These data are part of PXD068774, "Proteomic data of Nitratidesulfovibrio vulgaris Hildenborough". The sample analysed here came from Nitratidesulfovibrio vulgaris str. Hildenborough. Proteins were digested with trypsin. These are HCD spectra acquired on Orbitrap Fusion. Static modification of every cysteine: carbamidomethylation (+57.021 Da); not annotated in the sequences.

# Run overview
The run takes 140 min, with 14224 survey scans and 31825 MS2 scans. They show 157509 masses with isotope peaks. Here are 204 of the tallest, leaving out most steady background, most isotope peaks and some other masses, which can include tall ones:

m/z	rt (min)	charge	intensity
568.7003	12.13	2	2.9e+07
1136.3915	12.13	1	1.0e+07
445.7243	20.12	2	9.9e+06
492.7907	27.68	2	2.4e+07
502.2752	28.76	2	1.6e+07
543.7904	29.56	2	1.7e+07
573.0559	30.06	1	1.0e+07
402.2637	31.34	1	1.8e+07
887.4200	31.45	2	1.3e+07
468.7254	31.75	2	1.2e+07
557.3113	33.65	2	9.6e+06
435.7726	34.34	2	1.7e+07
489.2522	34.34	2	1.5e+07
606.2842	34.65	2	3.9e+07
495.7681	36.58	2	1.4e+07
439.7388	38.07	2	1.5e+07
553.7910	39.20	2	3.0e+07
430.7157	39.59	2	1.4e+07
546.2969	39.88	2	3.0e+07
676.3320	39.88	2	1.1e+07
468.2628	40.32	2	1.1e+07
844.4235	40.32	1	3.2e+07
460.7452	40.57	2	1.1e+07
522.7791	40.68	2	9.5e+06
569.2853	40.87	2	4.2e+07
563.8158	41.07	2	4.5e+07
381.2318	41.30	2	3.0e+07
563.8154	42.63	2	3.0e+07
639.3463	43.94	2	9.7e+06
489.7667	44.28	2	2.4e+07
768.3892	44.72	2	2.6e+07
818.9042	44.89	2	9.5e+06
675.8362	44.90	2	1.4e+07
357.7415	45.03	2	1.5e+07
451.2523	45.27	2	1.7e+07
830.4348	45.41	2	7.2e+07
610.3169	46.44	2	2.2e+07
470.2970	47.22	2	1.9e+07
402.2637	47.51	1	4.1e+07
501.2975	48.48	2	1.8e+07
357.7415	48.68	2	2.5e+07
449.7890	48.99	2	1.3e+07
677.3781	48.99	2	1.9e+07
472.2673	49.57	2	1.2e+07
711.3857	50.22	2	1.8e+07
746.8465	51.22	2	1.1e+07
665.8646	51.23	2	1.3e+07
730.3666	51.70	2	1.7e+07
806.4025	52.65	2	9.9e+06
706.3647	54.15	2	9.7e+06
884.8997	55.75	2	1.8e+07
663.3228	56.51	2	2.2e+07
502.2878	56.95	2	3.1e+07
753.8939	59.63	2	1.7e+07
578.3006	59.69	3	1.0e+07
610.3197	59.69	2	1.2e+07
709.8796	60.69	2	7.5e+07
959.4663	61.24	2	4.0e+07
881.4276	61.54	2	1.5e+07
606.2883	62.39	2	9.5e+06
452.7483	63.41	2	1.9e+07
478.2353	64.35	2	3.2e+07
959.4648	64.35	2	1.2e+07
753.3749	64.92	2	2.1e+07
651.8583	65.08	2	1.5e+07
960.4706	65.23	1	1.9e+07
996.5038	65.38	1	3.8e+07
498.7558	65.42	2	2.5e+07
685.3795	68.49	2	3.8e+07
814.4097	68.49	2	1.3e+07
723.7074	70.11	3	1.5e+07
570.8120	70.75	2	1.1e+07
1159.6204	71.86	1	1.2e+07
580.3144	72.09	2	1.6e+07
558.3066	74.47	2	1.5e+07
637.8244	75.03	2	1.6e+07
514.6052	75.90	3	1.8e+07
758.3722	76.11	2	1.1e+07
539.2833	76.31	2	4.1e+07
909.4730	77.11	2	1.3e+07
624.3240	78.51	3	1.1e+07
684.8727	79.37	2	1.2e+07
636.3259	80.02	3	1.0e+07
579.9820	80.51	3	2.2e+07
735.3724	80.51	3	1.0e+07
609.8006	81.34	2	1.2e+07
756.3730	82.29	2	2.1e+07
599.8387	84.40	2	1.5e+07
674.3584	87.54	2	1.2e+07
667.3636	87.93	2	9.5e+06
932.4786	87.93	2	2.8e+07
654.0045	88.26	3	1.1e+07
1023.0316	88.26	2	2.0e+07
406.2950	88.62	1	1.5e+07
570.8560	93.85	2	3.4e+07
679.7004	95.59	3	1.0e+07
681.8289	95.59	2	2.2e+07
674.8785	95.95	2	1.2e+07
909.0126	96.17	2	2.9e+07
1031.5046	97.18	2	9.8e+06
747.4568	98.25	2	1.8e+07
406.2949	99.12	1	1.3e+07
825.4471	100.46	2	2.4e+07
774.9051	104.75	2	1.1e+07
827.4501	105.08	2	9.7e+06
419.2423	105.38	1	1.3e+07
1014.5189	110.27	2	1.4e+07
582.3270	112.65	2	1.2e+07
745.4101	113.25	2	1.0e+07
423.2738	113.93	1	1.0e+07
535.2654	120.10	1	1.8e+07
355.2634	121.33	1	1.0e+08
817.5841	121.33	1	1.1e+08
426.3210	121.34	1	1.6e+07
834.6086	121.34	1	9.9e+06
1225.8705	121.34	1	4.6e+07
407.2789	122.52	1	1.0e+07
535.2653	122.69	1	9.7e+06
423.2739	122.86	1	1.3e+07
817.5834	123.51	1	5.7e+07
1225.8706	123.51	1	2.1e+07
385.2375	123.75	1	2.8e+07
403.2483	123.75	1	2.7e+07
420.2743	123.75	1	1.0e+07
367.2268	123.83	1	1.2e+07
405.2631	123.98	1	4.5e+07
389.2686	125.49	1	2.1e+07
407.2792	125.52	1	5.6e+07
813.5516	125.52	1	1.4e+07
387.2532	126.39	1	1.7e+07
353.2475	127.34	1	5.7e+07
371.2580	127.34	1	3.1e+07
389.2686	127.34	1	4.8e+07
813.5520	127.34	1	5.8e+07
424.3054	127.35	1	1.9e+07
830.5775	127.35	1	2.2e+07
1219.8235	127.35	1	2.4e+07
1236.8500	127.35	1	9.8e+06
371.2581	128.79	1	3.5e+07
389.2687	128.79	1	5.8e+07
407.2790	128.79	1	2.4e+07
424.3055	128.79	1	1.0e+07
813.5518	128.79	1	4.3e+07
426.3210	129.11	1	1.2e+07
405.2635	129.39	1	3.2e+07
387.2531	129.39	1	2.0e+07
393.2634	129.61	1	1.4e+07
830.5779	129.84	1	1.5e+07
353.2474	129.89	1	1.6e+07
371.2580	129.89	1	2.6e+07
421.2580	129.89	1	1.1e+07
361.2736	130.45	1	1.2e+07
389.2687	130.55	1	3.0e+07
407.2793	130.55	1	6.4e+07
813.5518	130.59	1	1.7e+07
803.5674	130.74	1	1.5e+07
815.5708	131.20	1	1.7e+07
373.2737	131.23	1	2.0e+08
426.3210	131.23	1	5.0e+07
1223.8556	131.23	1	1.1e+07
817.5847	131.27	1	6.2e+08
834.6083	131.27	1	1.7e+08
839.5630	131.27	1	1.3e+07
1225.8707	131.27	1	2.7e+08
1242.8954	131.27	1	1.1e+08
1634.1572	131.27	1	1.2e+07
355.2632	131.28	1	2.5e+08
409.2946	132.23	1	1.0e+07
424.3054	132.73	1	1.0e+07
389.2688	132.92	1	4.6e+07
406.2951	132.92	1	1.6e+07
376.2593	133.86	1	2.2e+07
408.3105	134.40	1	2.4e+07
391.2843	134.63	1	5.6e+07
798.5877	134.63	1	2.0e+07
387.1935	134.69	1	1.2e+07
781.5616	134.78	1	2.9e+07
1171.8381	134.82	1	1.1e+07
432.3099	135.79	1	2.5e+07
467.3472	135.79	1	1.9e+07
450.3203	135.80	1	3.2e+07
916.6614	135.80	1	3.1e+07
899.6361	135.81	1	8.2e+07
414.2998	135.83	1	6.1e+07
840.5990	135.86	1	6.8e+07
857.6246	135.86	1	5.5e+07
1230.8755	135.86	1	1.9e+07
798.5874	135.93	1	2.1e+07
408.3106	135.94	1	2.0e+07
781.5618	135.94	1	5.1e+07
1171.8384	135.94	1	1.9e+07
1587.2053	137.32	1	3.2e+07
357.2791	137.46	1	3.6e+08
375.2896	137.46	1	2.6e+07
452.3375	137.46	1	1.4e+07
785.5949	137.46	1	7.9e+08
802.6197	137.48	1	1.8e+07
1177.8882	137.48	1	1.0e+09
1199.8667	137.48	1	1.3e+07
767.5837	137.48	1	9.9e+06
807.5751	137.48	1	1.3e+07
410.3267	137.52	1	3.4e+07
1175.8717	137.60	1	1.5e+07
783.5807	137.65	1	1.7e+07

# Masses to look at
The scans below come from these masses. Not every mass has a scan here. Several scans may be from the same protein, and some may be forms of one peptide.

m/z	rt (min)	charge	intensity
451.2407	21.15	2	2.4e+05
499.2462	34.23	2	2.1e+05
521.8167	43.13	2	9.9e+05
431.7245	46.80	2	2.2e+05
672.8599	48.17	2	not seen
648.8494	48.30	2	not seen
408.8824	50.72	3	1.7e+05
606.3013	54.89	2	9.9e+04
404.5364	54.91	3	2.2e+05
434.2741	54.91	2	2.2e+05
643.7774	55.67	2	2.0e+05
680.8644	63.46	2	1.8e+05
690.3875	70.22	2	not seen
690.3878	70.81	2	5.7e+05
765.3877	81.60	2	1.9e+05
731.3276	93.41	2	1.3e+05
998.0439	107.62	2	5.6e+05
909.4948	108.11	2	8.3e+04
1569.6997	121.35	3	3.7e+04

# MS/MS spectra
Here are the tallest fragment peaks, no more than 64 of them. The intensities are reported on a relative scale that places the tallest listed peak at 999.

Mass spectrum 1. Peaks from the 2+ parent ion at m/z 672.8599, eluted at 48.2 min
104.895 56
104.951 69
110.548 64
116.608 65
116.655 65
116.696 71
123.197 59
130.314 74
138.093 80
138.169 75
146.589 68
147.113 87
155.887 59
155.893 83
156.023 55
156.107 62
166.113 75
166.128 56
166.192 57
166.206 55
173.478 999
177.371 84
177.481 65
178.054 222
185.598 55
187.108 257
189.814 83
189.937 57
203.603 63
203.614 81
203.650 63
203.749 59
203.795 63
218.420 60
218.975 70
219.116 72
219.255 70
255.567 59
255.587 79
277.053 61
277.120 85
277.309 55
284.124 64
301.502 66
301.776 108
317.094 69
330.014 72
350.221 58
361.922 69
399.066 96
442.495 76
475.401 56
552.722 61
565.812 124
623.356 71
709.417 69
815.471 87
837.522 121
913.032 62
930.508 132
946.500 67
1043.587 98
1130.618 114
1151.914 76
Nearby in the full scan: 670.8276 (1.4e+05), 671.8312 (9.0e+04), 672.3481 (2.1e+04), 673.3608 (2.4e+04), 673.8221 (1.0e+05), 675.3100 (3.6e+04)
Best match: DVSLDVDRGQLK
How sure: fairly high, 90%
Could also be: none found
Protein: Amino acid ABC transporter, ATP-binding protein (DVU_0388, Q72F27)
Interpreted peaks:
104.895 56 unassigned
104.951 69 unassigned
110.548 64 unassigned
116.608 65 unassigned
116.655 65 unassigned
116.696 71 unassigned
123.197 59 unassigned
130.314 74 unassigned
138.093 80 unassigned
138.169 75 unassigned
146.589 68 unassigned
147.113 87 y1
155.887 59 unassigned
155.893 83 unassigned
156.023 55 unassigned
156.107 62 unassigned
166.113 75 unassigned
166.128 56 unassigned
166.192 57 unassigned
166.206 55 unassigned
173.478 999 unassigned
177.371 84 unassigned
177.481 65 unassigned
178.054 222 unassigned
185.598 55 unassigned
187.108 257 a2
189.814 83 unassigned
189.937 57 unassigned
203.603 63 unassigned
203.614 81 unassigned
203.650 63 unassigned
203.749 59 unassigned
203.795 63 unassigned
218.420 60 unassigned
218.975 70 unassigned
219.116 72 unassigned
219.255 70 unassigned
255.567 59 unassigned
255.587 79 unassigned
277.053 61 unassigned
277.120 85 unassigned
277.309 55 unassigned
284.124 64 b3-H2O
301.502 66 unassigned
301.776 108 unassigned
317.094 69 unassigned
330.014 72 unassigned
350.221 58 unassigned
361.922 69 unassigned
399.066 96 unassigned
442.495 76 unassigned
475.401 56 unassigned
552.722 61 unassigned
565.812 124 y10²⁺
623.356 71 unassigned
709.417 69 unassigned
815.471 87 y7
837.522 121 unassigned
913.032 62 unassigned
930.508 132 y8
946.500 67 unassigned
1043.587 98 y9
1130.618 114 y10
1151.914 76 unassigned

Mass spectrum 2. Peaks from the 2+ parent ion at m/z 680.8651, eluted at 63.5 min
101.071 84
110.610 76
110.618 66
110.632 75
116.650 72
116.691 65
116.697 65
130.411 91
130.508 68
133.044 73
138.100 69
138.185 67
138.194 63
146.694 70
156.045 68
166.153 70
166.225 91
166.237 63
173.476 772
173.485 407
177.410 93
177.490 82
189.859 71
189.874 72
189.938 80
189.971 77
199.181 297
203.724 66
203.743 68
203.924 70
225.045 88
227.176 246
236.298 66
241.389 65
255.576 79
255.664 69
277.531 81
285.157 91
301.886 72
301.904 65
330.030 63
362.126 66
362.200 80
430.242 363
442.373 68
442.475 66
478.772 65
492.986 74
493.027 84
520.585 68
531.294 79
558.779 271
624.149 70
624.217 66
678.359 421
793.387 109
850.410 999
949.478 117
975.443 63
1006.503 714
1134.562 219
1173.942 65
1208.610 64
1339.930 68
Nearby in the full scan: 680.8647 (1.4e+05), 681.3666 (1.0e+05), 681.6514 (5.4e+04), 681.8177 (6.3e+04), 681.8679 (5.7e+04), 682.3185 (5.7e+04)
Best match: LLQGVGDFTPGTR
How sure: high, 99%
Could also be: none found
Protein: Apolipoprotein N-acyltransferase (cutE, Q72AY0)
Interpreted peaks:
101.071 84 Q immonium
110.610 76 unassigned
110.618 66 unassigned
110.632 75 unassigned
116.650 72 unassigned
116.691 65 unassigned
116.697 65 unassigned
130.411 91 unassigned
130.508 68 unassigned
133.044 73 unassigned
138.100 69 unassigned
138.185 67 unassigned
138.194 63 unassigned
146.694 70 unassigned
156.045 68 unassigned
166.153 70 unassigned
166.225 91 unassigned
166.237 63 unassigned
173.476 772 unassigned
173.485 407 unassigned
177.410 93 unassigned
177.490 82 unassigned
189.859 71 unassigned
189.874 72 unassigned
189.938 80 unassigned
189.971 77 unassigned
199.181 297 a2
203.724 66 unassigned
203.743 68 unassigned
203.924 70 unassigned
225.045 88 unassigned
227.176 246 b2
236.298 66 unassigned
241.389 65 unassigned
255.576 79 unassigned
255.664 69 unassigned
277.531 81 unassigned
285.157 91 internal-QGV
301.886 72 unassigned
301.904 65 unassigned
330.030 63 unassigned
362.126 66 unassigned
362.200 80 unassigned
430.242 363 y4
442.373 68 unassigned
442.475 66 unassigned
478.772 65 unassigned
492.986 74 unassigned
493.027 84 unassigned
520.585 68 unassigned
531.294 79 y5
558.779 271 y11-H2O²⁺
624.149 70 unassigned
624.217 66 unassigned
678.359 421 y6
793.387 109 y7
850.410 999 y8
949.478 117 y9
975.443 63 unassigned
1006.503 714 y10
1134.562 219 y11
1173.942 65 unassigned
1208.610 64 unassigned
1339.930 68 unassigned

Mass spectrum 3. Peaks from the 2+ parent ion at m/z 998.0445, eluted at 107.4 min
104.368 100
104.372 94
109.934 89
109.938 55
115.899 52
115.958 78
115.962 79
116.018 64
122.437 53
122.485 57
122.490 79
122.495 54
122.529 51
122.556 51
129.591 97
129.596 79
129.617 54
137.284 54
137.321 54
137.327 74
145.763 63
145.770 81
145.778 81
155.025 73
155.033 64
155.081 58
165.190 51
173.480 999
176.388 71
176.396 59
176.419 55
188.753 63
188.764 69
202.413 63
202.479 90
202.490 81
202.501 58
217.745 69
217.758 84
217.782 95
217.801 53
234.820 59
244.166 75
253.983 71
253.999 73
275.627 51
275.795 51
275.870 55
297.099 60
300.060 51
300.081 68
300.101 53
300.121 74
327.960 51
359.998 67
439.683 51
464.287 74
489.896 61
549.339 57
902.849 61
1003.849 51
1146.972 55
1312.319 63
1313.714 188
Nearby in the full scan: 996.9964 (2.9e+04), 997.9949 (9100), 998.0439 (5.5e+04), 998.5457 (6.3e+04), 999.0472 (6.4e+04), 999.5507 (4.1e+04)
Best match: EIGPIATPDVLQFAEGLPK
How sure: low, 60%
Could also be: none found
Protein: Acetyl-coenzyme A synthetase (acsA, Q726Y7), if the peptide is right
Interpreted peaks:
104.368 100 unassigned
104.372 94 unassigned
109.934 89 unassigned
109.938 55 unassigned
115.899 52 unassigned
115.958 78 unassigned
115.962 79 unassigned
116.018 64 unassigned
122.437 53 unassigned
122.485 57 unassigned
122.490 79 unassigned
122.495 54 unassigned
122.529 51 unassigned
122.556 51 unassigned
129.591 97 unassigned
129.596 79 unassigned
129.617 54 unassigned
137.284 54 unassigned
137.321 54 unassigned
137.327 74 unassigned
145.763 63 unassigned
145.770 81 unassigned
145.778 81 unassigned
155.025 73 unassigned
155.033 64 unassigned
155.081 58 unassigned
165.190 51 unassigned
173.480 999 unassigned
176.388 71 unassigned
176.396 59 unassigned
176.419 55 unassigned
188.753 63 unassigned
188.764 69 unassigned
202.413 63 unassigned
202.479 90 unassigned
202.490 81 unassigned
202.501 58 unassigned
217.745 69 unassigned
217.758 84 unassigned
217.782 95 unassigned
217.801 53 unassigned
234.820 59 unassigned
244.166 75 y2
253.983 71 unassigned
253.999 73 unassigned
275.627 51 unassigned
275.795 51 unassigned
275.870 55 unassigned
297.099 60 unassigned
300.060 51 unassigned
300.081 68 unassigned
300.101 53 unassigned
300.121 74 unassigned
327.960 51 unassigned
359.998 67 unassigned
439.683 51 unassigned
464.287 74 unassigned
489.896 61 unassigned
549.339 57 unassigned
902.849 61 unassigned
1003.849 51 unassigned
1146.972 55 unassigned
1312.319 63 unassigned
1313.714 188 y12

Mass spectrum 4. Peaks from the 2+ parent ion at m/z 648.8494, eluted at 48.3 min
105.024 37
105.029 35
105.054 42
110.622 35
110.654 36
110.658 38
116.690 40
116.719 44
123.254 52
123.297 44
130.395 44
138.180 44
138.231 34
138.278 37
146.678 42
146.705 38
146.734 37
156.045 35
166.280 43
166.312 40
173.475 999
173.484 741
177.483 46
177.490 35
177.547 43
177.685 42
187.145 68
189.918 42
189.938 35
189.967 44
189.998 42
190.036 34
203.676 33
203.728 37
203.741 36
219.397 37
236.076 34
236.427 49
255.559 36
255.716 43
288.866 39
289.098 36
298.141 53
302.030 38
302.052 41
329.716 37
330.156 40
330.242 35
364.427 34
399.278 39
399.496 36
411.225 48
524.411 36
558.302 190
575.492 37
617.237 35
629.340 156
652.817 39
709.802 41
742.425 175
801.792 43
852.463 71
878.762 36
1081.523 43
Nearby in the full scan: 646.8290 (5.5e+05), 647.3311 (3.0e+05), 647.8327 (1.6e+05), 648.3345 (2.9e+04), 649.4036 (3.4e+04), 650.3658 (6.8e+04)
Best match: GSPAELLAPGAGTR
How sure: low, 60%
Could also be: none found
Protein: Amino acid ABC transporter, ATP-binding protein (DVU_0388, Q72F27), if the peptide is right
Interpreted peaks:
105.024 37 unassigned
105.029 35 unassigned
105.054 42 unassigned
110.622 35 unassigned
110.654 36 unassigned
110.658 38 unassigned
116.690 40 unassigned
116.719 44 unassigned
123.254 52 unassigned
123.297 44 unassigned
130.395 44 unassigned
138.180 44 unassigned
138.231 34 unassigned
138.278 37 unassigned
146.678 42 unassigned
146.705 38 unassigned
146.734 37 unassigned
156.045 35 unassigned
166.280 43 unassigned
166.312 40 unassigned
173.475 999 unassigned
173.484 741 unassigned
177.483 46 unassigned
177.490 35 unassigned
177.547 43 unassigned
177.685 42 unassigned
187.145 68 unassigned
189.918 42 unassigned
189.938 35 unassigned
189.967 44 unassigned
189.998 42 unassigned
190.036 34 unassigned
203.676 33 unassigned
203.728 37 unassigned
203.741 36 unassigned
219.397 37 unassigned
236.076 34 unassigned
236.427 49 unassigned
255.559 36 unassigned
255.716 43 unassigned
288.866 39 unassigned
289.098 36 unassigned
298.141 53 unassigned
302.030 38 unassigned
302.052 41 unassigned
329.716 37 unassigned
330.156 40 unassigned
330.242 35 unassigned
364.427 34 unassigned
399.278 39 unassigned
399.496 36 unassigned
411.225 48 unassigned
524.411 36 unassigned
558.302 190 y6
575.492 37 unassigned
617.237 35 unassigned
629.340 156 y7
652.817 39 unassigned
709.802 41 unassigned
742.425 175 y8
801.792 43 unassigned
852.463 71 unassigned
878.762 36 unassigned
1081.523 43 unassigned

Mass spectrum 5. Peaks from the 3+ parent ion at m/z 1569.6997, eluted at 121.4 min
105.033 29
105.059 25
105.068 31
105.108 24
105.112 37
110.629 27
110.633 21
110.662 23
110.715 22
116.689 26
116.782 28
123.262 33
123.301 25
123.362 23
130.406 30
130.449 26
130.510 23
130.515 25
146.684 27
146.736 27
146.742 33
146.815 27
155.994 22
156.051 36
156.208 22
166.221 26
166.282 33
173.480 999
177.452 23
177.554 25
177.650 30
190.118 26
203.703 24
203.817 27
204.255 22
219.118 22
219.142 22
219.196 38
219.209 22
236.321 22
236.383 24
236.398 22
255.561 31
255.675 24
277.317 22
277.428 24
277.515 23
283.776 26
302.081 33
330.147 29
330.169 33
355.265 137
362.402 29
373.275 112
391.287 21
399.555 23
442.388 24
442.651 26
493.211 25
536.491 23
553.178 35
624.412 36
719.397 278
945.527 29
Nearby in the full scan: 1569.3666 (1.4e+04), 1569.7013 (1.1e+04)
Best match: no confident match

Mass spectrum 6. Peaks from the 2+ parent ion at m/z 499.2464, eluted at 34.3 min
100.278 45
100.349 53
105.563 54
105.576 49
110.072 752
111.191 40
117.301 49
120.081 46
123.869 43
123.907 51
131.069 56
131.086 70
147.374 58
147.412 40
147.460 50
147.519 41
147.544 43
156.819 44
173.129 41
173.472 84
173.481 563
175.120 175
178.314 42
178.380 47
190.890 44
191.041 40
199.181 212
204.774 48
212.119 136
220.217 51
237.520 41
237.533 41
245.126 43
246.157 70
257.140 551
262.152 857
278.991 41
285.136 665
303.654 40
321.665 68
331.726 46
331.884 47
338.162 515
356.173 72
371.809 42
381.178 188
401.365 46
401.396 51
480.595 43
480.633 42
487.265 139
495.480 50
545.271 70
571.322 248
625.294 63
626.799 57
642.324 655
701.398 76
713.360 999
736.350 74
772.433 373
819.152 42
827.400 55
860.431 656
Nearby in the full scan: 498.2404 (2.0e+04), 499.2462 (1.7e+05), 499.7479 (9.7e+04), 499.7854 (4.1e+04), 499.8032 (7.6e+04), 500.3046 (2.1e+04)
Best match: HFAPPADSR
How sure: high, 99%
Could also be: none found
Protein: Acetyl-coenzyme A synthetase (acsA, Q726Y7)
Interpreted peaks:
100.278 45 unassigned
100.349 53 unassigned
105.563 54 unassigned
105.576 49 unassigned
110.072 752 H immonium
111.191 40 unassigned
117.301 49 unassigned
120.081 46 F immonium
123.869 43 unassigned
123.907 51 unassigned
131.069 56 unassigned
131.086 70 unassigned
147.374 58 unassigned
147.412 40 unassigned
147.460 50 unassigned
147.519 41 unassigned
147.544 43 unassigned
156.819 44 unassigned
173.129 41 unassigned
173.472 84 unassigned
173.481 563 unassigned
175.120 175 y1
178.314 42 unassigned
178.380 47 unassigned
190.890 44 unassigned
191.041 40 unassigned
199.181 212 unassigned
204.774 48 unassigned
212.119 136 unassigned
220.217 51 unassigned
237.520 41 unassigned
237.533 41 unassigned
245.126 43 y2-NH3
246.157 70 unassigned
257.140 551 a2
262.152 857 y2
278.991 41 unassigned
285.136 665 b2
303.654 40 unassigned
321.665 68 y6²⁺
331.726 46 unassigned
331.884 47 unassigned
338.162 515 b3-H2O
356.173 72 b3
371.809 42 unassigned
381.178 188 internal-PPAD
401.365 46 unassigned
401.396 51 unassigned
480.595 43 unassigned
480.633 42 unassigned
487.265 139 unassigned
495.480 50 unassigned
545.271 70 y5
571.322 248 unassigned
625.294 63 y6-NH3
626.799 57 unassigned
642.324 655 y6
701.398 76 unassigned
713.360 999 y7
736.350 74 b7
772.433 373 unassigned
819.152 42 unassigned
827.400 55 unassigned
860.431 656 y8

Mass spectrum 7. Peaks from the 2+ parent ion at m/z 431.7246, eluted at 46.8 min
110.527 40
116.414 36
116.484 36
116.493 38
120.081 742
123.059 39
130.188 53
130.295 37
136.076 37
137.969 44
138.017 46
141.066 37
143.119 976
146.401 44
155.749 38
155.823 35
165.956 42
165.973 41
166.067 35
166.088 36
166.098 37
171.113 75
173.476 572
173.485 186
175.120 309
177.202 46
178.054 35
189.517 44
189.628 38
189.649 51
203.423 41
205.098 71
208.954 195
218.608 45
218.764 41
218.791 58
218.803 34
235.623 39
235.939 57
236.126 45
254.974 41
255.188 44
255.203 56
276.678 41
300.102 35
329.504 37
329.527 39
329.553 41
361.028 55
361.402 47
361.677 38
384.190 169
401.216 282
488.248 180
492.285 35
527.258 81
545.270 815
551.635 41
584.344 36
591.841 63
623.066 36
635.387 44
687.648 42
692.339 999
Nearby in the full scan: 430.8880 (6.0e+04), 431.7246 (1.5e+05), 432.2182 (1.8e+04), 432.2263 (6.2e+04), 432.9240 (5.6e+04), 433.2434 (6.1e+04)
Best match: GIFGSPER
How sure: high, 99%
Could also be: none found
Protein: Acetyl-coenzyme A synthetase (acsA, Q726Y7)
Interpreted peaks:
110.527 40 unassigned
116.414 36 unassigned
116.484 36 unassigned
116.493 38 unassigned
120.081 742 F immonium
123.059 39 unassigned
130.188 53 unassigned
130.295 37 unassigned
136.076 37 unassigned
137.969 44 unassigned
138.017 46 unassigned
141.066 37 unassigned
143.119 976 a2
146.401 44 unassigned
155.749 38 unassigned
155.823 35 unassigned
165.956 42 unassigned
165.973 41 unassigned
166.067 35 unassigned
166.088 36 unassigned
166.098 37 unassigned
171.113 75 b2
173.476 572 unassigned
173.485 186 unassigned
175.120 309 y1
177.202 46 unassigned
178.054 35 unassigned
189.517 44 unassigned
189.628 38 unassigned
189.649 51 unassigned
203.423 41 unassigned
205.098 71 internal-FG
208.954 195 unassigned
218.608 45 unassigned
218.764 41 unassigned
218.791 58 unassigned
218.803 34 unassigned
235.623 39 y4-H2O²⁺
235.939 57 unassigned
236.126 45 unassigned
254.974 41 unassigned
255.188 44 unassigned
255.203 56 unassigned
276.678 41 unassigned
300.102 35 unassigned
329.504 37 unassigned
329.527 39 unassigned
329.553 41 unassigned
361.028 55 unassigned
361.402 47 unassigned
361.677 38 unassigned
384.190 169 y3-NH3
401.216 282 y3
488.248 180 y4
492.285 35 unassigned
527.258 81 y5-H2O
545.270 815 y5
551.635 41 unassigned
584.344 36 unassigned
591.841 63 unassigned
623.066 36 unassigned
635.387 44 unassigned
687.648 42 unassigned
692.339 999 y6

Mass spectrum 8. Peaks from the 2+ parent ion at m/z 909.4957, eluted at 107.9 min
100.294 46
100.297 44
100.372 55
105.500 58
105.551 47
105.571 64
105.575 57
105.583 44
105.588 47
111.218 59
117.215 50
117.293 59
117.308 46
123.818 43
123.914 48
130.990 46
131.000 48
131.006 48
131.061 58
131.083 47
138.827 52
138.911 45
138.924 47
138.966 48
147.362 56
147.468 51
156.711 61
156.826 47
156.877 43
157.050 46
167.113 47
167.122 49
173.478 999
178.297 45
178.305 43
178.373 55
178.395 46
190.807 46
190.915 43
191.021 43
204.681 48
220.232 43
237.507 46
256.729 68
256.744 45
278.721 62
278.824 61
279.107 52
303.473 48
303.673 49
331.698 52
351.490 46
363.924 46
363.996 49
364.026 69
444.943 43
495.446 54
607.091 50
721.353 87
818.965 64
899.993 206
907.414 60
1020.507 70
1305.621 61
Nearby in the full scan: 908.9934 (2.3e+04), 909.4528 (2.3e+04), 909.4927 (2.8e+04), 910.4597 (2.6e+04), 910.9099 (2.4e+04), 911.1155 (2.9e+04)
Best match: not identified

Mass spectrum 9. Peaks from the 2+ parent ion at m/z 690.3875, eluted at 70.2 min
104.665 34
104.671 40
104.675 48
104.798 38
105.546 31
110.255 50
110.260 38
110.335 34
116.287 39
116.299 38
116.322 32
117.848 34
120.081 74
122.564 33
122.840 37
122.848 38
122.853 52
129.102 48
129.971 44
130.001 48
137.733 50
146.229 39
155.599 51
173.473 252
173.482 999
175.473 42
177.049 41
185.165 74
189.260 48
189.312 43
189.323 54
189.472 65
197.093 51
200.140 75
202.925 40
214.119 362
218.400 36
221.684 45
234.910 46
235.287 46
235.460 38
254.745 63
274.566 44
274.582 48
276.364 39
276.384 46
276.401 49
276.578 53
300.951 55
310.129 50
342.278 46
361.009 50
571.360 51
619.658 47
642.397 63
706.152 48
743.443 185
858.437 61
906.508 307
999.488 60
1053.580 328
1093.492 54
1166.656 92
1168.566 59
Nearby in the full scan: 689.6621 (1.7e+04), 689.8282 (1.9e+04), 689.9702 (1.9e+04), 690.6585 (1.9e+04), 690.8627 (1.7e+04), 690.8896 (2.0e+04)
Best match: VNIFYTAPTVVR
How sure: high, 99%
Could also be: none found
Protein: Acetyl-coenzyme A synthetase (acsA, Q726Y7)
Interpreted peaks:
104.665 34 unassigned
104.671 40 unassigned
104.675 48 unassigned
104.798 38 unassigned
105.546 31 unassigned
110.255 50 unassigned
110.260 38 unassigned
110.335 34 unassigned
116.287 39 unassigned
116.299 38 unassigned
116.322 32 unassigned
117.848 34 unassigned
120.081 74 F immonium
122.564 33 unassigned
122.840 37 unassigned
122.848 38 unassigned
122.853 52 unassigned
129.102 48 unassigned
129.971 44 unassigned
130.001 48 unassigned
137.733 50 unassigned
146.229 39 unassigned
155.599 51 unassigned
173.473 252 unassigned
173.482 999 unassigned
175.473 42 unassigned
177.049 41 unassigned
185.165 74 unassigned
189.260 48 unassigned
189.312 43 unassigned
189.323 54 unassigned
189.472 65 unassigned
197.093 51 b2-NH3
200.140 75 unassigned
202.925 40 unassigned
214.119 362 b2
218.400 36 unassigned
221.684 45 unassigned
234.910 46 unassigned
235.287 46 unassigned
235.460 38 unassigned
254.745 63 unassigned
274.566 44 unassigned
274.582 48 unassigned
276.364 39 unassigned
276.384 46 unassigned
276.401 49 unassigned
276.578 53 unassigned
300.951 55 unassigned
310.129 50 unassigned
342.278 46 unassigned
361.009 50 unassigned
571.360 51 y5
619.658 47 unassigned
642.397 63 y6
706.152 48 unassigned
743.443 185 y7
858.437 61 unassigned
906.508 307 y8
999.488 60 unassigned
1053.580 328 y9
1093.492 54 unassigned
1166.656 92 y10
1168.566 59 unassigned

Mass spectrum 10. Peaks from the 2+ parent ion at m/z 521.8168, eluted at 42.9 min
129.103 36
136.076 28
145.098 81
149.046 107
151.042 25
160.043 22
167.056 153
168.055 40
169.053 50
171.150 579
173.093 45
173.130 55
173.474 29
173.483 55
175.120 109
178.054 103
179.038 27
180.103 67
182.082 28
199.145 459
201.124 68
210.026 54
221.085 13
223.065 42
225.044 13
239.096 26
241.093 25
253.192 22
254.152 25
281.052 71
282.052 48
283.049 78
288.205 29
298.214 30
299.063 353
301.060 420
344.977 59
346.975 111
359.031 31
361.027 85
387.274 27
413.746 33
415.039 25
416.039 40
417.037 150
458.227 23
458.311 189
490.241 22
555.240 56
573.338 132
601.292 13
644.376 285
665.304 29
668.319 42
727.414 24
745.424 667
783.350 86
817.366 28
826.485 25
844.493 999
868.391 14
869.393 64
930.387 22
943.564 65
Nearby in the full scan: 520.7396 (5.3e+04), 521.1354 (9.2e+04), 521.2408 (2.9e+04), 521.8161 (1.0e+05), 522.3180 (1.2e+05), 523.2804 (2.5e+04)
Best match: VVVTADAVLR
How sure: high, 99%
Could also be: none found
Protein: Acetyl-coenzyme A synthetase (acsA, Q726Y7)
Interpreted peaks:
129.103 36 unassigned
136.076 28 unassigned
145.098 81 internal-TA-CO
149.046 107 unassigned
151.042 25 unassigned
160.043 22 unassigned
167.056 153 unassigned
168.055 40 unassigned
169.053 50 unassigned
171.150 579 a2
173.093 45 internal-TA
173.130 55 internal-VT-CO
173.474 29 unassigned
173.483 55 unassigned
175.120 109 y1
178.054 103 unassigned
179.038 27 unassigned
180.103 67 unassigned
182.082 28 unassigned
199.145 459 b2
201.124 68 internal-VT
210.026 54 unassigned
221.085 13 unassigned
223.065 42 unassigned
225.044 13 unassigned
239.096 26 unassigned
241.093 25 unassigned
253.192 22 unassigned
254.152 25 unassigned
281.052 71 unassigned
282.052 48 unassigned
283.049 78 unassigned
288.205 29 y2
298.214 30 b3
299.063 353 unassigned
301.060 420 unassigned
344.977 59 unassigned
346.975 111 unassigned
359.031 31 unassigned
361.027 85 unassigned
387.274 27 y3
413.746 33 y8-H2O²⁺
415.039 25 unassigned
416.039 40 unassigned
417.037 150 unassigned
458.227 23 unassigned
458.311 189 y4
490.241 22 unassigned
555.240 56 unassigned
573.338 132 y5
601.292 13 unassigned
644.376 285 y6
665.304 29 unassigned
668.319 42 unassigned
727.414 24 y7-H2O
745.424 667 y7
783.350 86 unassigned
817.366 28 unassigned
826.485 25 y8-H2O
844.493 999 y8
868.391 14 unassigned
869.393 64 unassigned
930.387 22 unassigned
943.564 65 y9

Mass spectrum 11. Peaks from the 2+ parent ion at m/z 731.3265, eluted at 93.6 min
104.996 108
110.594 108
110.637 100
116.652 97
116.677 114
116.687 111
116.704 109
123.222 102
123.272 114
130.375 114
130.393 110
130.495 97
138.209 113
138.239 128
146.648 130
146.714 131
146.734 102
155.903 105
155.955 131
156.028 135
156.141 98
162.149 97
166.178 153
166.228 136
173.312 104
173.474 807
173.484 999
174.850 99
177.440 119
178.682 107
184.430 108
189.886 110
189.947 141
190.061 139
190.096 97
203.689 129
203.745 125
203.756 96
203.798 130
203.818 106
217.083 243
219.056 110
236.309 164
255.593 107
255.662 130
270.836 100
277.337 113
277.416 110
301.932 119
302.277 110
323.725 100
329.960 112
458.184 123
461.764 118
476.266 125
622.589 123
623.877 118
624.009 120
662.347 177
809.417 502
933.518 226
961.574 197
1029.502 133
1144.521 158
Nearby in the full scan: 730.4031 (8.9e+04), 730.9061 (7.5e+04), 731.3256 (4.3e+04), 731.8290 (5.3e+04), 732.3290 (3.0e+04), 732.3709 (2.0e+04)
Best match: TDTDGYFWIMGR
How sure: fairly high, 90%
Could also be: none found
Protein: Acetyl-coenzyme A synthetase (acsA, Q726Y7)
Interpreted peaks:
104.996 108 unassigned
110.594 108 unassigned
110.637 100 unassigned
116.652 97 unassigned
116.677 114 unassigned
116.687 111 unassigned
116.704 109 unassigned
123.222 102 unassigned
123.272 114 unassigned
130.375 114 unassigned
130.393 110 unassigned
130.495 97 unassigned
138.209 113 unassigned
138.239 128 unassigned
146.648 130 unassigned
146.714 131 unassigned
146.734 102 unassigned
155.903 105 unassigned
155.955 131 unassigned
156.028 135 unassigned
156.141 98 unassigned
162.149 97 unassigned
166.178 153 unassigned
166.228 136 unassigned
173.312 104 unassigned
173.474 807 unassigned
173.484 999 unassigned
174.850 99 unassigned
177.440 119 unassigned
178.682 107 unassigned
184.430 108 unassigned
189.886 110 unassigned
189.947 141 unassigned
190.061 139 unassigned
190.096 97 unassigned
203.689 129 unassigned
203.745 125 unassigned
203.756 96 unassigned
203.798 130 unassigned
203.818 106 unassigned
217.083 243 b2
219.056 110 unassigned
236.309 164 unassigned
255.593 107 unassigned
255.662 130 unassigned
270.836 100 unassigned
277.337 113 unassigned
277.416 110 unassigned
301.932 119 unassigned
302.277 110 unassigned
323.725 100 unassigned
329.960 112 unassigned
458.184 123 unassigned
461.764 118 unassigned
476.266 125 y4
622.589 123 unassigned
623.877 118 unassigned
624.009 120 unassigned
662.347 177 y5
809.417 502 y6
933.518 226 unassigned
961.574 197 unassigned
1029.502 133 y8
1144.521 158 y9

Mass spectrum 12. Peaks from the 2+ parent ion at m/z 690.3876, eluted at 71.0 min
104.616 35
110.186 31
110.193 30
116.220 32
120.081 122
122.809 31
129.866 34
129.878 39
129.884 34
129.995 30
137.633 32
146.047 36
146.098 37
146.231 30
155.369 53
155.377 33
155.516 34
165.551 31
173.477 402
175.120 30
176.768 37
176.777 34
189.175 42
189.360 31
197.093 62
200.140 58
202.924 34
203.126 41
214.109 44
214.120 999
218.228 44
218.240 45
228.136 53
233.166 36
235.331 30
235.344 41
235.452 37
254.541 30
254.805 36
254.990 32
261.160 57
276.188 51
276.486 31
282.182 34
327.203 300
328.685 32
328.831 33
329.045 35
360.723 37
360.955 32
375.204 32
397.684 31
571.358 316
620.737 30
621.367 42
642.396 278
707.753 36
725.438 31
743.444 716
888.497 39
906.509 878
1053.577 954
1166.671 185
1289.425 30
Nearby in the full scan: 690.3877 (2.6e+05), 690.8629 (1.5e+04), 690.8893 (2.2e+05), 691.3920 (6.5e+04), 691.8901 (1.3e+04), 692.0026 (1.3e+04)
The same precursor as scan 9. Recurring here: scan 9's b2, y5, y6, y7, y8, y9 and y10.
Best match: VNIFYTAPTVVR
How sure: high, 99%
Could also be: none found
Protein: Acetyl-coenzyme A synthetase (acsA, Q726Y7)
Interpreted peaks:
104.616 35 unassigned
110.186 31 unassigned
110.193 30 unassigned
116.220 32 unassigned
120.081 122 F immonium
122.809 31 unassigned
129.866 34 unassigned
129.878 39 unassigned
129.884 34 unassigned
129.995 30 unassigned
137.633 32 unassigned
146.047 36 unassigned
146.098 37 unassigned
146.231 30 unassigned
155.369 53 unassigned
155.377 33 unassigned
155.516 34 unassigned
165.551 31 unassigned
173.477 402 unassigned
175.120 30 y1
176.768 37 unassigned
176.777 34 unassigned
189.175 42 unassigned
189.360 31 unassigned
197.093 62 b2-NH3
200.140 58 internal-NI-CO
202.924 34 unassigned
203.126 41 unassigned
214.109 44 unassigned
214.120 999 b2
218.228 44 unassigned
218.240 45 unassigned
228.136 53 internal-NI
233.166 36 internal-IF-CO
235.331 30 unassigned
235.344 41 unassigned
235.452 37 unassigned
254.541 30 unassigned
254.805 36 unassigned
254.990 32 unassigned
261.160 57 internal-IF
276.188 51 unassigned
276.486 31 unassigned
282.182 34 unassigned
327.203 300 b3
328.685 32 unassigned
328.831 33 unassigned
329.045 35 unassigned
360.723 37 unassigned
360.955 32 unassigned
375.204 32 internal-NIF
397.684 31 unassigned
571.358 316 y5
620.737 30 unassigned
621.367 42 unassigned
642.396 278 y6
707.753 36 unassigned
725.438 31 y7-H2O
743.444 716 y7
888.497 39 y8-H2O
906.509 878 y8
1053.577 954 y9
1166.671 185 y10
1289.425 30 unassigned

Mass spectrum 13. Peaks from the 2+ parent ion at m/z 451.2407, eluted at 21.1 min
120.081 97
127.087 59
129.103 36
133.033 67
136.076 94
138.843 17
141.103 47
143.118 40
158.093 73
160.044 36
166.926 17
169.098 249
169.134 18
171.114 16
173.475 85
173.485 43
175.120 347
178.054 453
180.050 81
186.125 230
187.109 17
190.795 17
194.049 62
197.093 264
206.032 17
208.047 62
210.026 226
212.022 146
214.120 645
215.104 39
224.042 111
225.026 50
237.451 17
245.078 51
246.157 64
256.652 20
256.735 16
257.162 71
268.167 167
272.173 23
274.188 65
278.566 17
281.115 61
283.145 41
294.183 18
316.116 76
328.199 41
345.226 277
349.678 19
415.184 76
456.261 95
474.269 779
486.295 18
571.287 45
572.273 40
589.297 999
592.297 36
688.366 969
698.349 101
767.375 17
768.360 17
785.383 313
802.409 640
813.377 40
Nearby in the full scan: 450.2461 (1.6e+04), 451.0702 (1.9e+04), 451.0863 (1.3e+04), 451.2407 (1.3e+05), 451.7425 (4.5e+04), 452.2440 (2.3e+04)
Best match: VNVDEAVR
How sure: high, 99%
Could also be: none found
Protein: Acetyl-coenzyme A synthetase (acsA, Q726Y7)
Interpreted peaks:
120.081 97 unassigned
127.087 59 unassigned
129.103 36 unassigned
133.033 67 unassigned
136.076 94 unassigned
138.843 17 unassigned
141.103 47 unassigned
143.118 40 internal-AV-CO
158.093 73 y1-NH3
160.044 36 unassigned
166.926 17 unassigned
169.098 249 unassigned
169.134 18 unassigned
171.114 16 internal-AV
173.475 85 unassigned
173.485 43 unassigned
175.120 347 y1
178.054 453 unassigned
180.050 81 unassigned
186.125 230 a2
187.109 17 internal-VD-CO
190.795 17 unassigned
194.049 62 unassigned
197.093 264 b2-NH3
206.032 17 unassigned
208.047 62 unassigned
210.026 226 unassigned
212.022 146 unassigned
214.120 645 b2
215.104 39 internal-VD
224.042 111 unassigned
225.026 50 unassigned
237.451 17 unassigned
245.078 51 internal-DE
246.157 64 unassigned
256.652 20 unassigned
256.735 16 unassigned
257.162 71 y2-NH3
268.167 167 unassigned
272.173 23 unassigned
274.188 65 y2
278.566 17 unassigned
281.115 61 unassigned
283.145 41 unassigned
294.183 18 unassigned
316.116 76 internal-DEA
328.199 41 y3-NH3
345.226 277 y3
349.678 19 unassigned
415.184 76 internal-VDEA
456.261 95 y4-H2O
474.269 779 y4
486.295 18 unassigned
571.287 45 y5-H2O
572.273 40 y5-NH3
589.297 999 y5
592.297 36 unassigned
688.366 969 y6
698.349 101 unassigned
767.375 17 unassigned
768.360 17 unassigned
785.383 313 y7-NH3
802.409 640 y7
813.377 40 unassigned

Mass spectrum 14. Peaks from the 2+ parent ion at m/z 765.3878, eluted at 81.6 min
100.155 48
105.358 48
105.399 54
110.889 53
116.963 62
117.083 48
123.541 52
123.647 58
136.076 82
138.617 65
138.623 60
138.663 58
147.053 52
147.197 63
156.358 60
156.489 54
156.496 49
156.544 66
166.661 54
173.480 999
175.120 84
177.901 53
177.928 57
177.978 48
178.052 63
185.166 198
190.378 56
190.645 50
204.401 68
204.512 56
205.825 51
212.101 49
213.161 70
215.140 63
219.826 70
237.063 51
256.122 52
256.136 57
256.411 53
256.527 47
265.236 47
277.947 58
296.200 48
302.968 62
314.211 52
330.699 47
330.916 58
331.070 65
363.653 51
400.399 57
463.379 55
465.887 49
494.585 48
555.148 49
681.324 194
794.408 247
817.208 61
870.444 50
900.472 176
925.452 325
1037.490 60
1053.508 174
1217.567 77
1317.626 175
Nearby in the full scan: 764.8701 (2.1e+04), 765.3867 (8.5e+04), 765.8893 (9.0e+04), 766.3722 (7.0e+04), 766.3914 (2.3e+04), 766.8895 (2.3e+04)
Best match: VLTYQMLYDEVR
How sure: high, 99%
Could also be: none found
Protein: Acetyl-coenzyme A synthetase (acsA, Q726Y7)
Interpreted peaks:
100.155 48 unassigned
105.358 48 unassigned
105.399 54 unassigned
110.889 53 unassigned
116.963 62 unassigned
117.083 48 unassigned
123.541 52 unassigned
123.647 58 unassigned
136.076 82 Y immonium
138.617 65 unassigned
138.623 60 unassigned
138.663 58 unassigned
147.053 52 unassigned
147.197 63 unassigned
156.358 60 unassigned
156.489 54 unassigned
156.496 49 unassigned
156.544 66 unassigned
166.661 54 unassigned
173.480 999 unassigned
175.120 84 y1
177.901 53 unassigned
177.928 57 unassigned
177.978 48 unassigned
178.052 63 unassigned
185.166 198 a2
190.378 56 unassigned
190.645 50 unassigned
204.401 68 unassigned
204.512 56 unassigned
205.825 51 unassigned
212.101 49 unassigned
213.161 70 b2
215.140 63 unassigned
219.826 70 unassigned
237.063 51 unassigned
256.122 52 unassigned
256.136 57 unassigned
256.411 53 unassigned
256.527 47 unassigned
265.236 47 unassigned
277.947 58 unassigned
296.200 48 b3-H2O
302.968 62 unassigned
314.211 52 b3
330.699 47 unassigned
330.916 58 unassigned
331.070 65 unassigned
363.653 51 unassigned
400.399 57 unassigned
463.379 55 unassigned
465.887 49 unassigned
494.585 48 unassigned
555.148 49 unassigned
681.324 194 y5
794.408 247 y6
817.208 61 unassigned
870.444 50 unassigned
900.472 176 unassigned
925.452 325 y7
1037.490 60 unassigned
1053.508 174 y8
1217.567 77 unassigned
1317.626 175 y10

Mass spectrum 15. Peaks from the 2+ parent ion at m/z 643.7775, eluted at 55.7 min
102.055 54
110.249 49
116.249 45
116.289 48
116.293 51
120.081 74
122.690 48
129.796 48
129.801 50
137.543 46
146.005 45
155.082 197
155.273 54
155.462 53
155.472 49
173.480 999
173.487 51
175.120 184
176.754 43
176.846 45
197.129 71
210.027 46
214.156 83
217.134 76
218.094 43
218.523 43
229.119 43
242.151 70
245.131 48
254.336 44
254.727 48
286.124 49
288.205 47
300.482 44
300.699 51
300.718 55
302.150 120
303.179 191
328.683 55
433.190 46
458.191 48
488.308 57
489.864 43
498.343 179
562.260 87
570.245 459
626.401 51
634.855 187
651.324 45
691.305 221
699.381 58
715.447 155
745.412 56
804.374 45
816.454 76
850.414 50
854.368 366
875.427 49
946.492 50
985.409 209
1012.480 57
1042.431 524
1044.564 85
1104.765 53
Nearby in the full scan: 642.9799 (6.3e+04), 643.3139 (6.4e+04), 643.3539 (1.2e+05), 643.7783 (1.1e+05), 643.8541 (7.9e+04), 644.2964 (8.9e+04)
Best match: FPGMYESGDGAR
How sure: high, 99%
Could also be: none found
Protein: Acetyl-coenzyme A synthetase (acsA, Q726Y7)
Interpreted peaks:
102.055 54 E immonium
110.249 49 unassigned
116.249 45 unassigned
116.289 48 unassigned
116.293 51 unassigned
120.081 74 F immonium
122.690 48 unassigned
129.796 48 unassigned
129.801 50 unassigned
137.543 46 unassigned
146.005 45 unassigned
155.082 197 unassigned
155.273 54 unassigned
155.462 53 unassigned
155.472 49 unassigned
173.480 999 unassigned
173.487 51 unassigned
175.120 184 y1
176.754 43 unassigned
176.846 45 unassigned
197.129 71 unassigned
210.027 46 unassigned
214.156 83 unassigned
217.134 76 a2
218.094 43 unassigned
218.523 43 unassigned
229.119 43 unassigned
242.151 70 unassigned
245.131 48 b2
254.336 44 unassigned
254.727 48 unassigned
286.124 49 internal-PGM
288.205 47 unassigned
300.482 44 unassigned
300.699 51 unassigned
300.718 55 unassigned
302.150 120 b3
303.179 191 y3
328.683 55 unassigned
433.190 46 b4
458.191 48 unassigned
488.308 57 unassigned
489.864 43 unassigned
498.343 179 unassigned
562.260 87 y6
570.245 459 y11²⁺
626.401 51 unassigned
634.855 187 unassigned
651.324 45 unassigned
691.305 221 y7
699.381 58 unassigned
715.447 155 unassigned
745.412 56 unassigned
804.374 45 unassigned
816.454 76 unassigned
850.414 50 unassigned
854.368 366 y8
875.427 49 unassigned
946.492 50 unassigned
985.409 209 y9
1012.480 57 unassigned
1042.431 524 y10
1044.564 85 unassigned
1104.765 53 unassigned
Likely also present: QLVEAGAEVEIK/2 at m/z 643.35, with 242.151 b2, 488.308 y4, 745.412 y7, 816.454 y8, 1044.564 y10

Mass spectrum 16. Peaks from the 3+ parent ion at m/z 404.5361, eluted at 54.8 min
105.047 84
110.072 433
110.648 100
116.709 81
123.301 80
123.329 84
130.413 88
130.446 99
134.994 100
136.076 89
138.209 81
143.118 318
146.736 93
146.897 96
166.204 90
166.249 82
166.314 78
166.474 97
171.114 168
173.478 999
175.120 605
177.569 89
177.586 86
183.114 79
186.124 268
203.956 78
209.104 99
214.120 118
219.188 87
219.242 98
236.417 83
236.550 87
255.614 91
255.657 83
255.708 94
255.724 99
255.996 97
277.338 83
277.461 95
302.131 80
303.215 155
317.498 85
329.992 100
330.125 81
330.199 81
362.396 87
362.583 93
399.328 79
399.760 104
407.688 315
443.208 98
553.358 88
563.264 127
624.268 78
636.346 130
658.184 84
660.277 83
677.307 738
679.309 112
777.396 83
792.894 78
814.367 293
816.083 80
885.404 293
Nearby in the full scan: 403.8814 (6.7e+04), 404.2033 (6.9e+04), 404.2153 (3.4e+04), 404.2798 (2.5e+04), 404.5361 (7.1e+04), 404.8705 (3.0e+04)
Best match: LNVAHNCLDR
How sure: high, 99%
Could also be: none found
Protein: Acetyl-coenzyme A synthetase (acsA, Q726Y7)
Interpreted peaks:
105.047 84 unassigned
110.072 433 H immonium
110.648 100 unassigned
116.709 81 unassigned
123.301 80 unassigned
123.329 84 unassigned
130.413 88 unassigned
130.446 99 unassigned
134.994 100 unassigned
136.076 89 unassigned
138.209 81 unassigned
143.118 318 unassigned
146.736 93 unassigned
146.897 96 unassigned
166.204 90 unassigned
166.249 82 unassigned
166.314 78 unassigned
166.474 97 unassigned
171.114 168 unassigned
173.478 999 unassigned
175.120 605 y1
177.569 89 unassigned
177.586 86 unassigned
183.114 79 unassigned
186.124 268 unassigned
203.956 78 unassigned
209.104 99 unassigned
214.120 118 unassigned
219.188 87 unassigned
219.242 98 unassigned
236.417 83 unassigned
236.550 87 unassigned
255.614 91 unassigned
255.657 83 unassigned
255.708 94 unassigned
255.724 99 unassigned
255.996 97 unassigned
277.338 83 unassigned
277.461 95 unassigned
302.131 80 unassigned
303.215 155 unassigned
317.498 85 unassigned
329.992 100 unassigned
330.125 81 unassigned
330.199 81 unassigned
362.396 87 unassigned
362.583 93 unassigned
399.328 79 unassigned
399.760 104 unassigned
407.688 315 y6²⁺
443.208 98 y7²⁺
553.358 88 unassigned
563.264 127 y4
624.268 78 unassigned
636.346 130 unassigned
658.184 84 unassigned
660.277 83 y5-NH3
677.307 738 y5
679.309 112 unassigned
777.396 83 unassigned
792.894 78 unassigned
814.367 293 y6
816.083 80 unassigned
885.404 293 y7

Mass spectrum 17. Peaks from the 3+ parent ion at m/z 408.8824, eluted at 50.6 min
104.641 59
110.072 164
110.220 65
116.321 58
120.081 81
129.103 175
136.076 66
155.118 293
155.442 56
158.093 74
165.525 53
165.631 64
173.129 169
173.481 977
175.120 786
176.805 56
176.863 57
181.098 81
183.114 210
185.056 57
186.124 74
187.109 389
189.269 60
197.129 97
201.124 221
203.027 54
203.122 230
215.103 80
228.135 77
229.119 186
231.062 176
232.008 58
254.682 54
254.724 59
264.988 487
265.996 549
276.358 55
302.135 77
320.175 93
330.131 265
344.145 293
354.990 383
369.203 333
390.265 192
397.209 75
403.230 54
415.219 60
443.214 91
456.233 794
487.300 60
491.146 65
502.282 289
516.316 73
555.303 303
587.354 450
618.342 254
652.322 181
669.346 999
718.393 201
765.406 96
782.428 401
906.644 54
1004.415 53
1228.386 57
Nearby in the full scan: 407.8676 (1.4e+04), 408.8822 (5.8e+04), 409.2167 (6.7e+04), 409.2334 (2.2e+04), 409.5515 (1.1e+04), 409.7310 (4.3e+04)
Best match: LDDVINVSGHR
How sure: high, 99%
Could also be: none found
Protein: Acetyl-coenzyme A synthetase (acsA, Q726Y7)
Interpreted peaks:
104.641 59 unassigned
110.072 164 H immonium
110.220 65 unassigned
116.321 58 unassigned
120.081 81 unassigned
129.103 175 unassigned
136.076 66 unassigned
155.118 293 unassigned
155.442 56 unassigned
158.093 74 y1-NH3
165.525 53 unassigned
165.631 64 unassigned
173.129 169 unassigned
173.481 977 unassigned
175.120 786 y1
176.805 56 unassigned
176.863 57 unassigned
181.098 81 unassigned
183.114 210 unassigned
185.056 57 unassigned
186.124 74 unassigned
187.109 389 unassigned
189.269 60 unassigned
197.129 97 unassigned
201.124 221 a2
203.027 54 unassigned
203.122 230 unassigned
215.103 80 unassigned
228.135 77 unassigned
229.119 186 b2
231.062 176 unassigned
232.008 58 unassigned
254.682 54 unassigned
254.724 59 unassigned
264.988 487 unassigned
265.996 549 unassigned
276.358 55 unassigned
302.135 77 unassigned
320.175 93 unassigned
330.131 265 internal-DDV
344.145 293 b3
354.990 383 unassigned
369.203 333 y3
390.265 192 unassigned
397.209 75 unassigned
403.230 54 unassigned
415.219 60 a4
443.214 91 b4
456.233 794 y4
487.300 60 unassigned
491.146 65 unassigned
502.282 289 unassigned
516.316 73 unassigned
555.303 303 y5
587.354 450 unassigned
618.342 254 unassigned
652.322 181 unassigned
669.346 999 y6
718.393 201 unassigned
765.406 96 y7-NH3
782.428 401 y7
906.644 54 unassigned
1004.415 53 unassigned
1228.386 57 unassigned

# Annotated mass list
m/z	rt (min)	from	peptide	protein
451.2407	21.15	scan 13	VNVDEAVR	acsA
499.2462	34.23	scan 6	HFAPPADSR	acsA
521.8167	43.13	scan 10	VVVTADAVLR	acsA
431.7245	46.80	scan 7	GIFGSPER	acsA
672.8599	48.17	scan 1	DVSLDVDRGQLK	Amino acid ABC transporter, ATP-binding protein (Q72F27)
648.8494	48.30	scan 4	GSPAELLAPGAGTR (uncertain)	Amino acid ABC transporter, ATP-binding protein (Q72F27), if the peptide is right
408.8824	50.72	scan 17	LDDVINVSGHR	acsA
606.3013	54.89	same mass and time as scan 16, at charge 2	LNVAHNCLDR	acsA
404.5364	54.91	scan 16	LNVAHNCLDR	acsA
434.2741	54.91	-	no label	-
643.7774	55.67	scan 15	FPGMYESGDGAR	acsA
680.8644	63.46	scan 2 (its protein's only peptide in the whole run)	LLQGVGDFTPGTR	cutE (rests on one peptide)
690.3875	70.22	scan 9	VNIFYTAPTVVR	acsA
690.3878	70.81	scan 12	VNIFYTAPTVVR	acsA
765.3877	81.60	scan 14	VLTYQMLYDEVR	acsA
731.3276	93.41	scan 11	TDTDGYFWIMGR	acsA
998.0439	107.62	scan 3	EIGPIATPDVLQFAEGLPK (uncertain)	acsA, if the peptide is right
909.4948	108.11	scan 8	no label	-
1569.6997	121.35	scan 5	no label	-

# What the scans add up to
- Scans 6, 7, 9, 10, 11, 12, 13, 14, 15, 16 and 17: 10 peptides of Acetyl-coenzyme A synthetase (acsA, Q726Y7). These scans cover residues 15-23, 84-93, 117-128, 192-201, 210-217, 361-372, 486-493 and 502-536 of its 661 residues. Scan 3 may belong here too.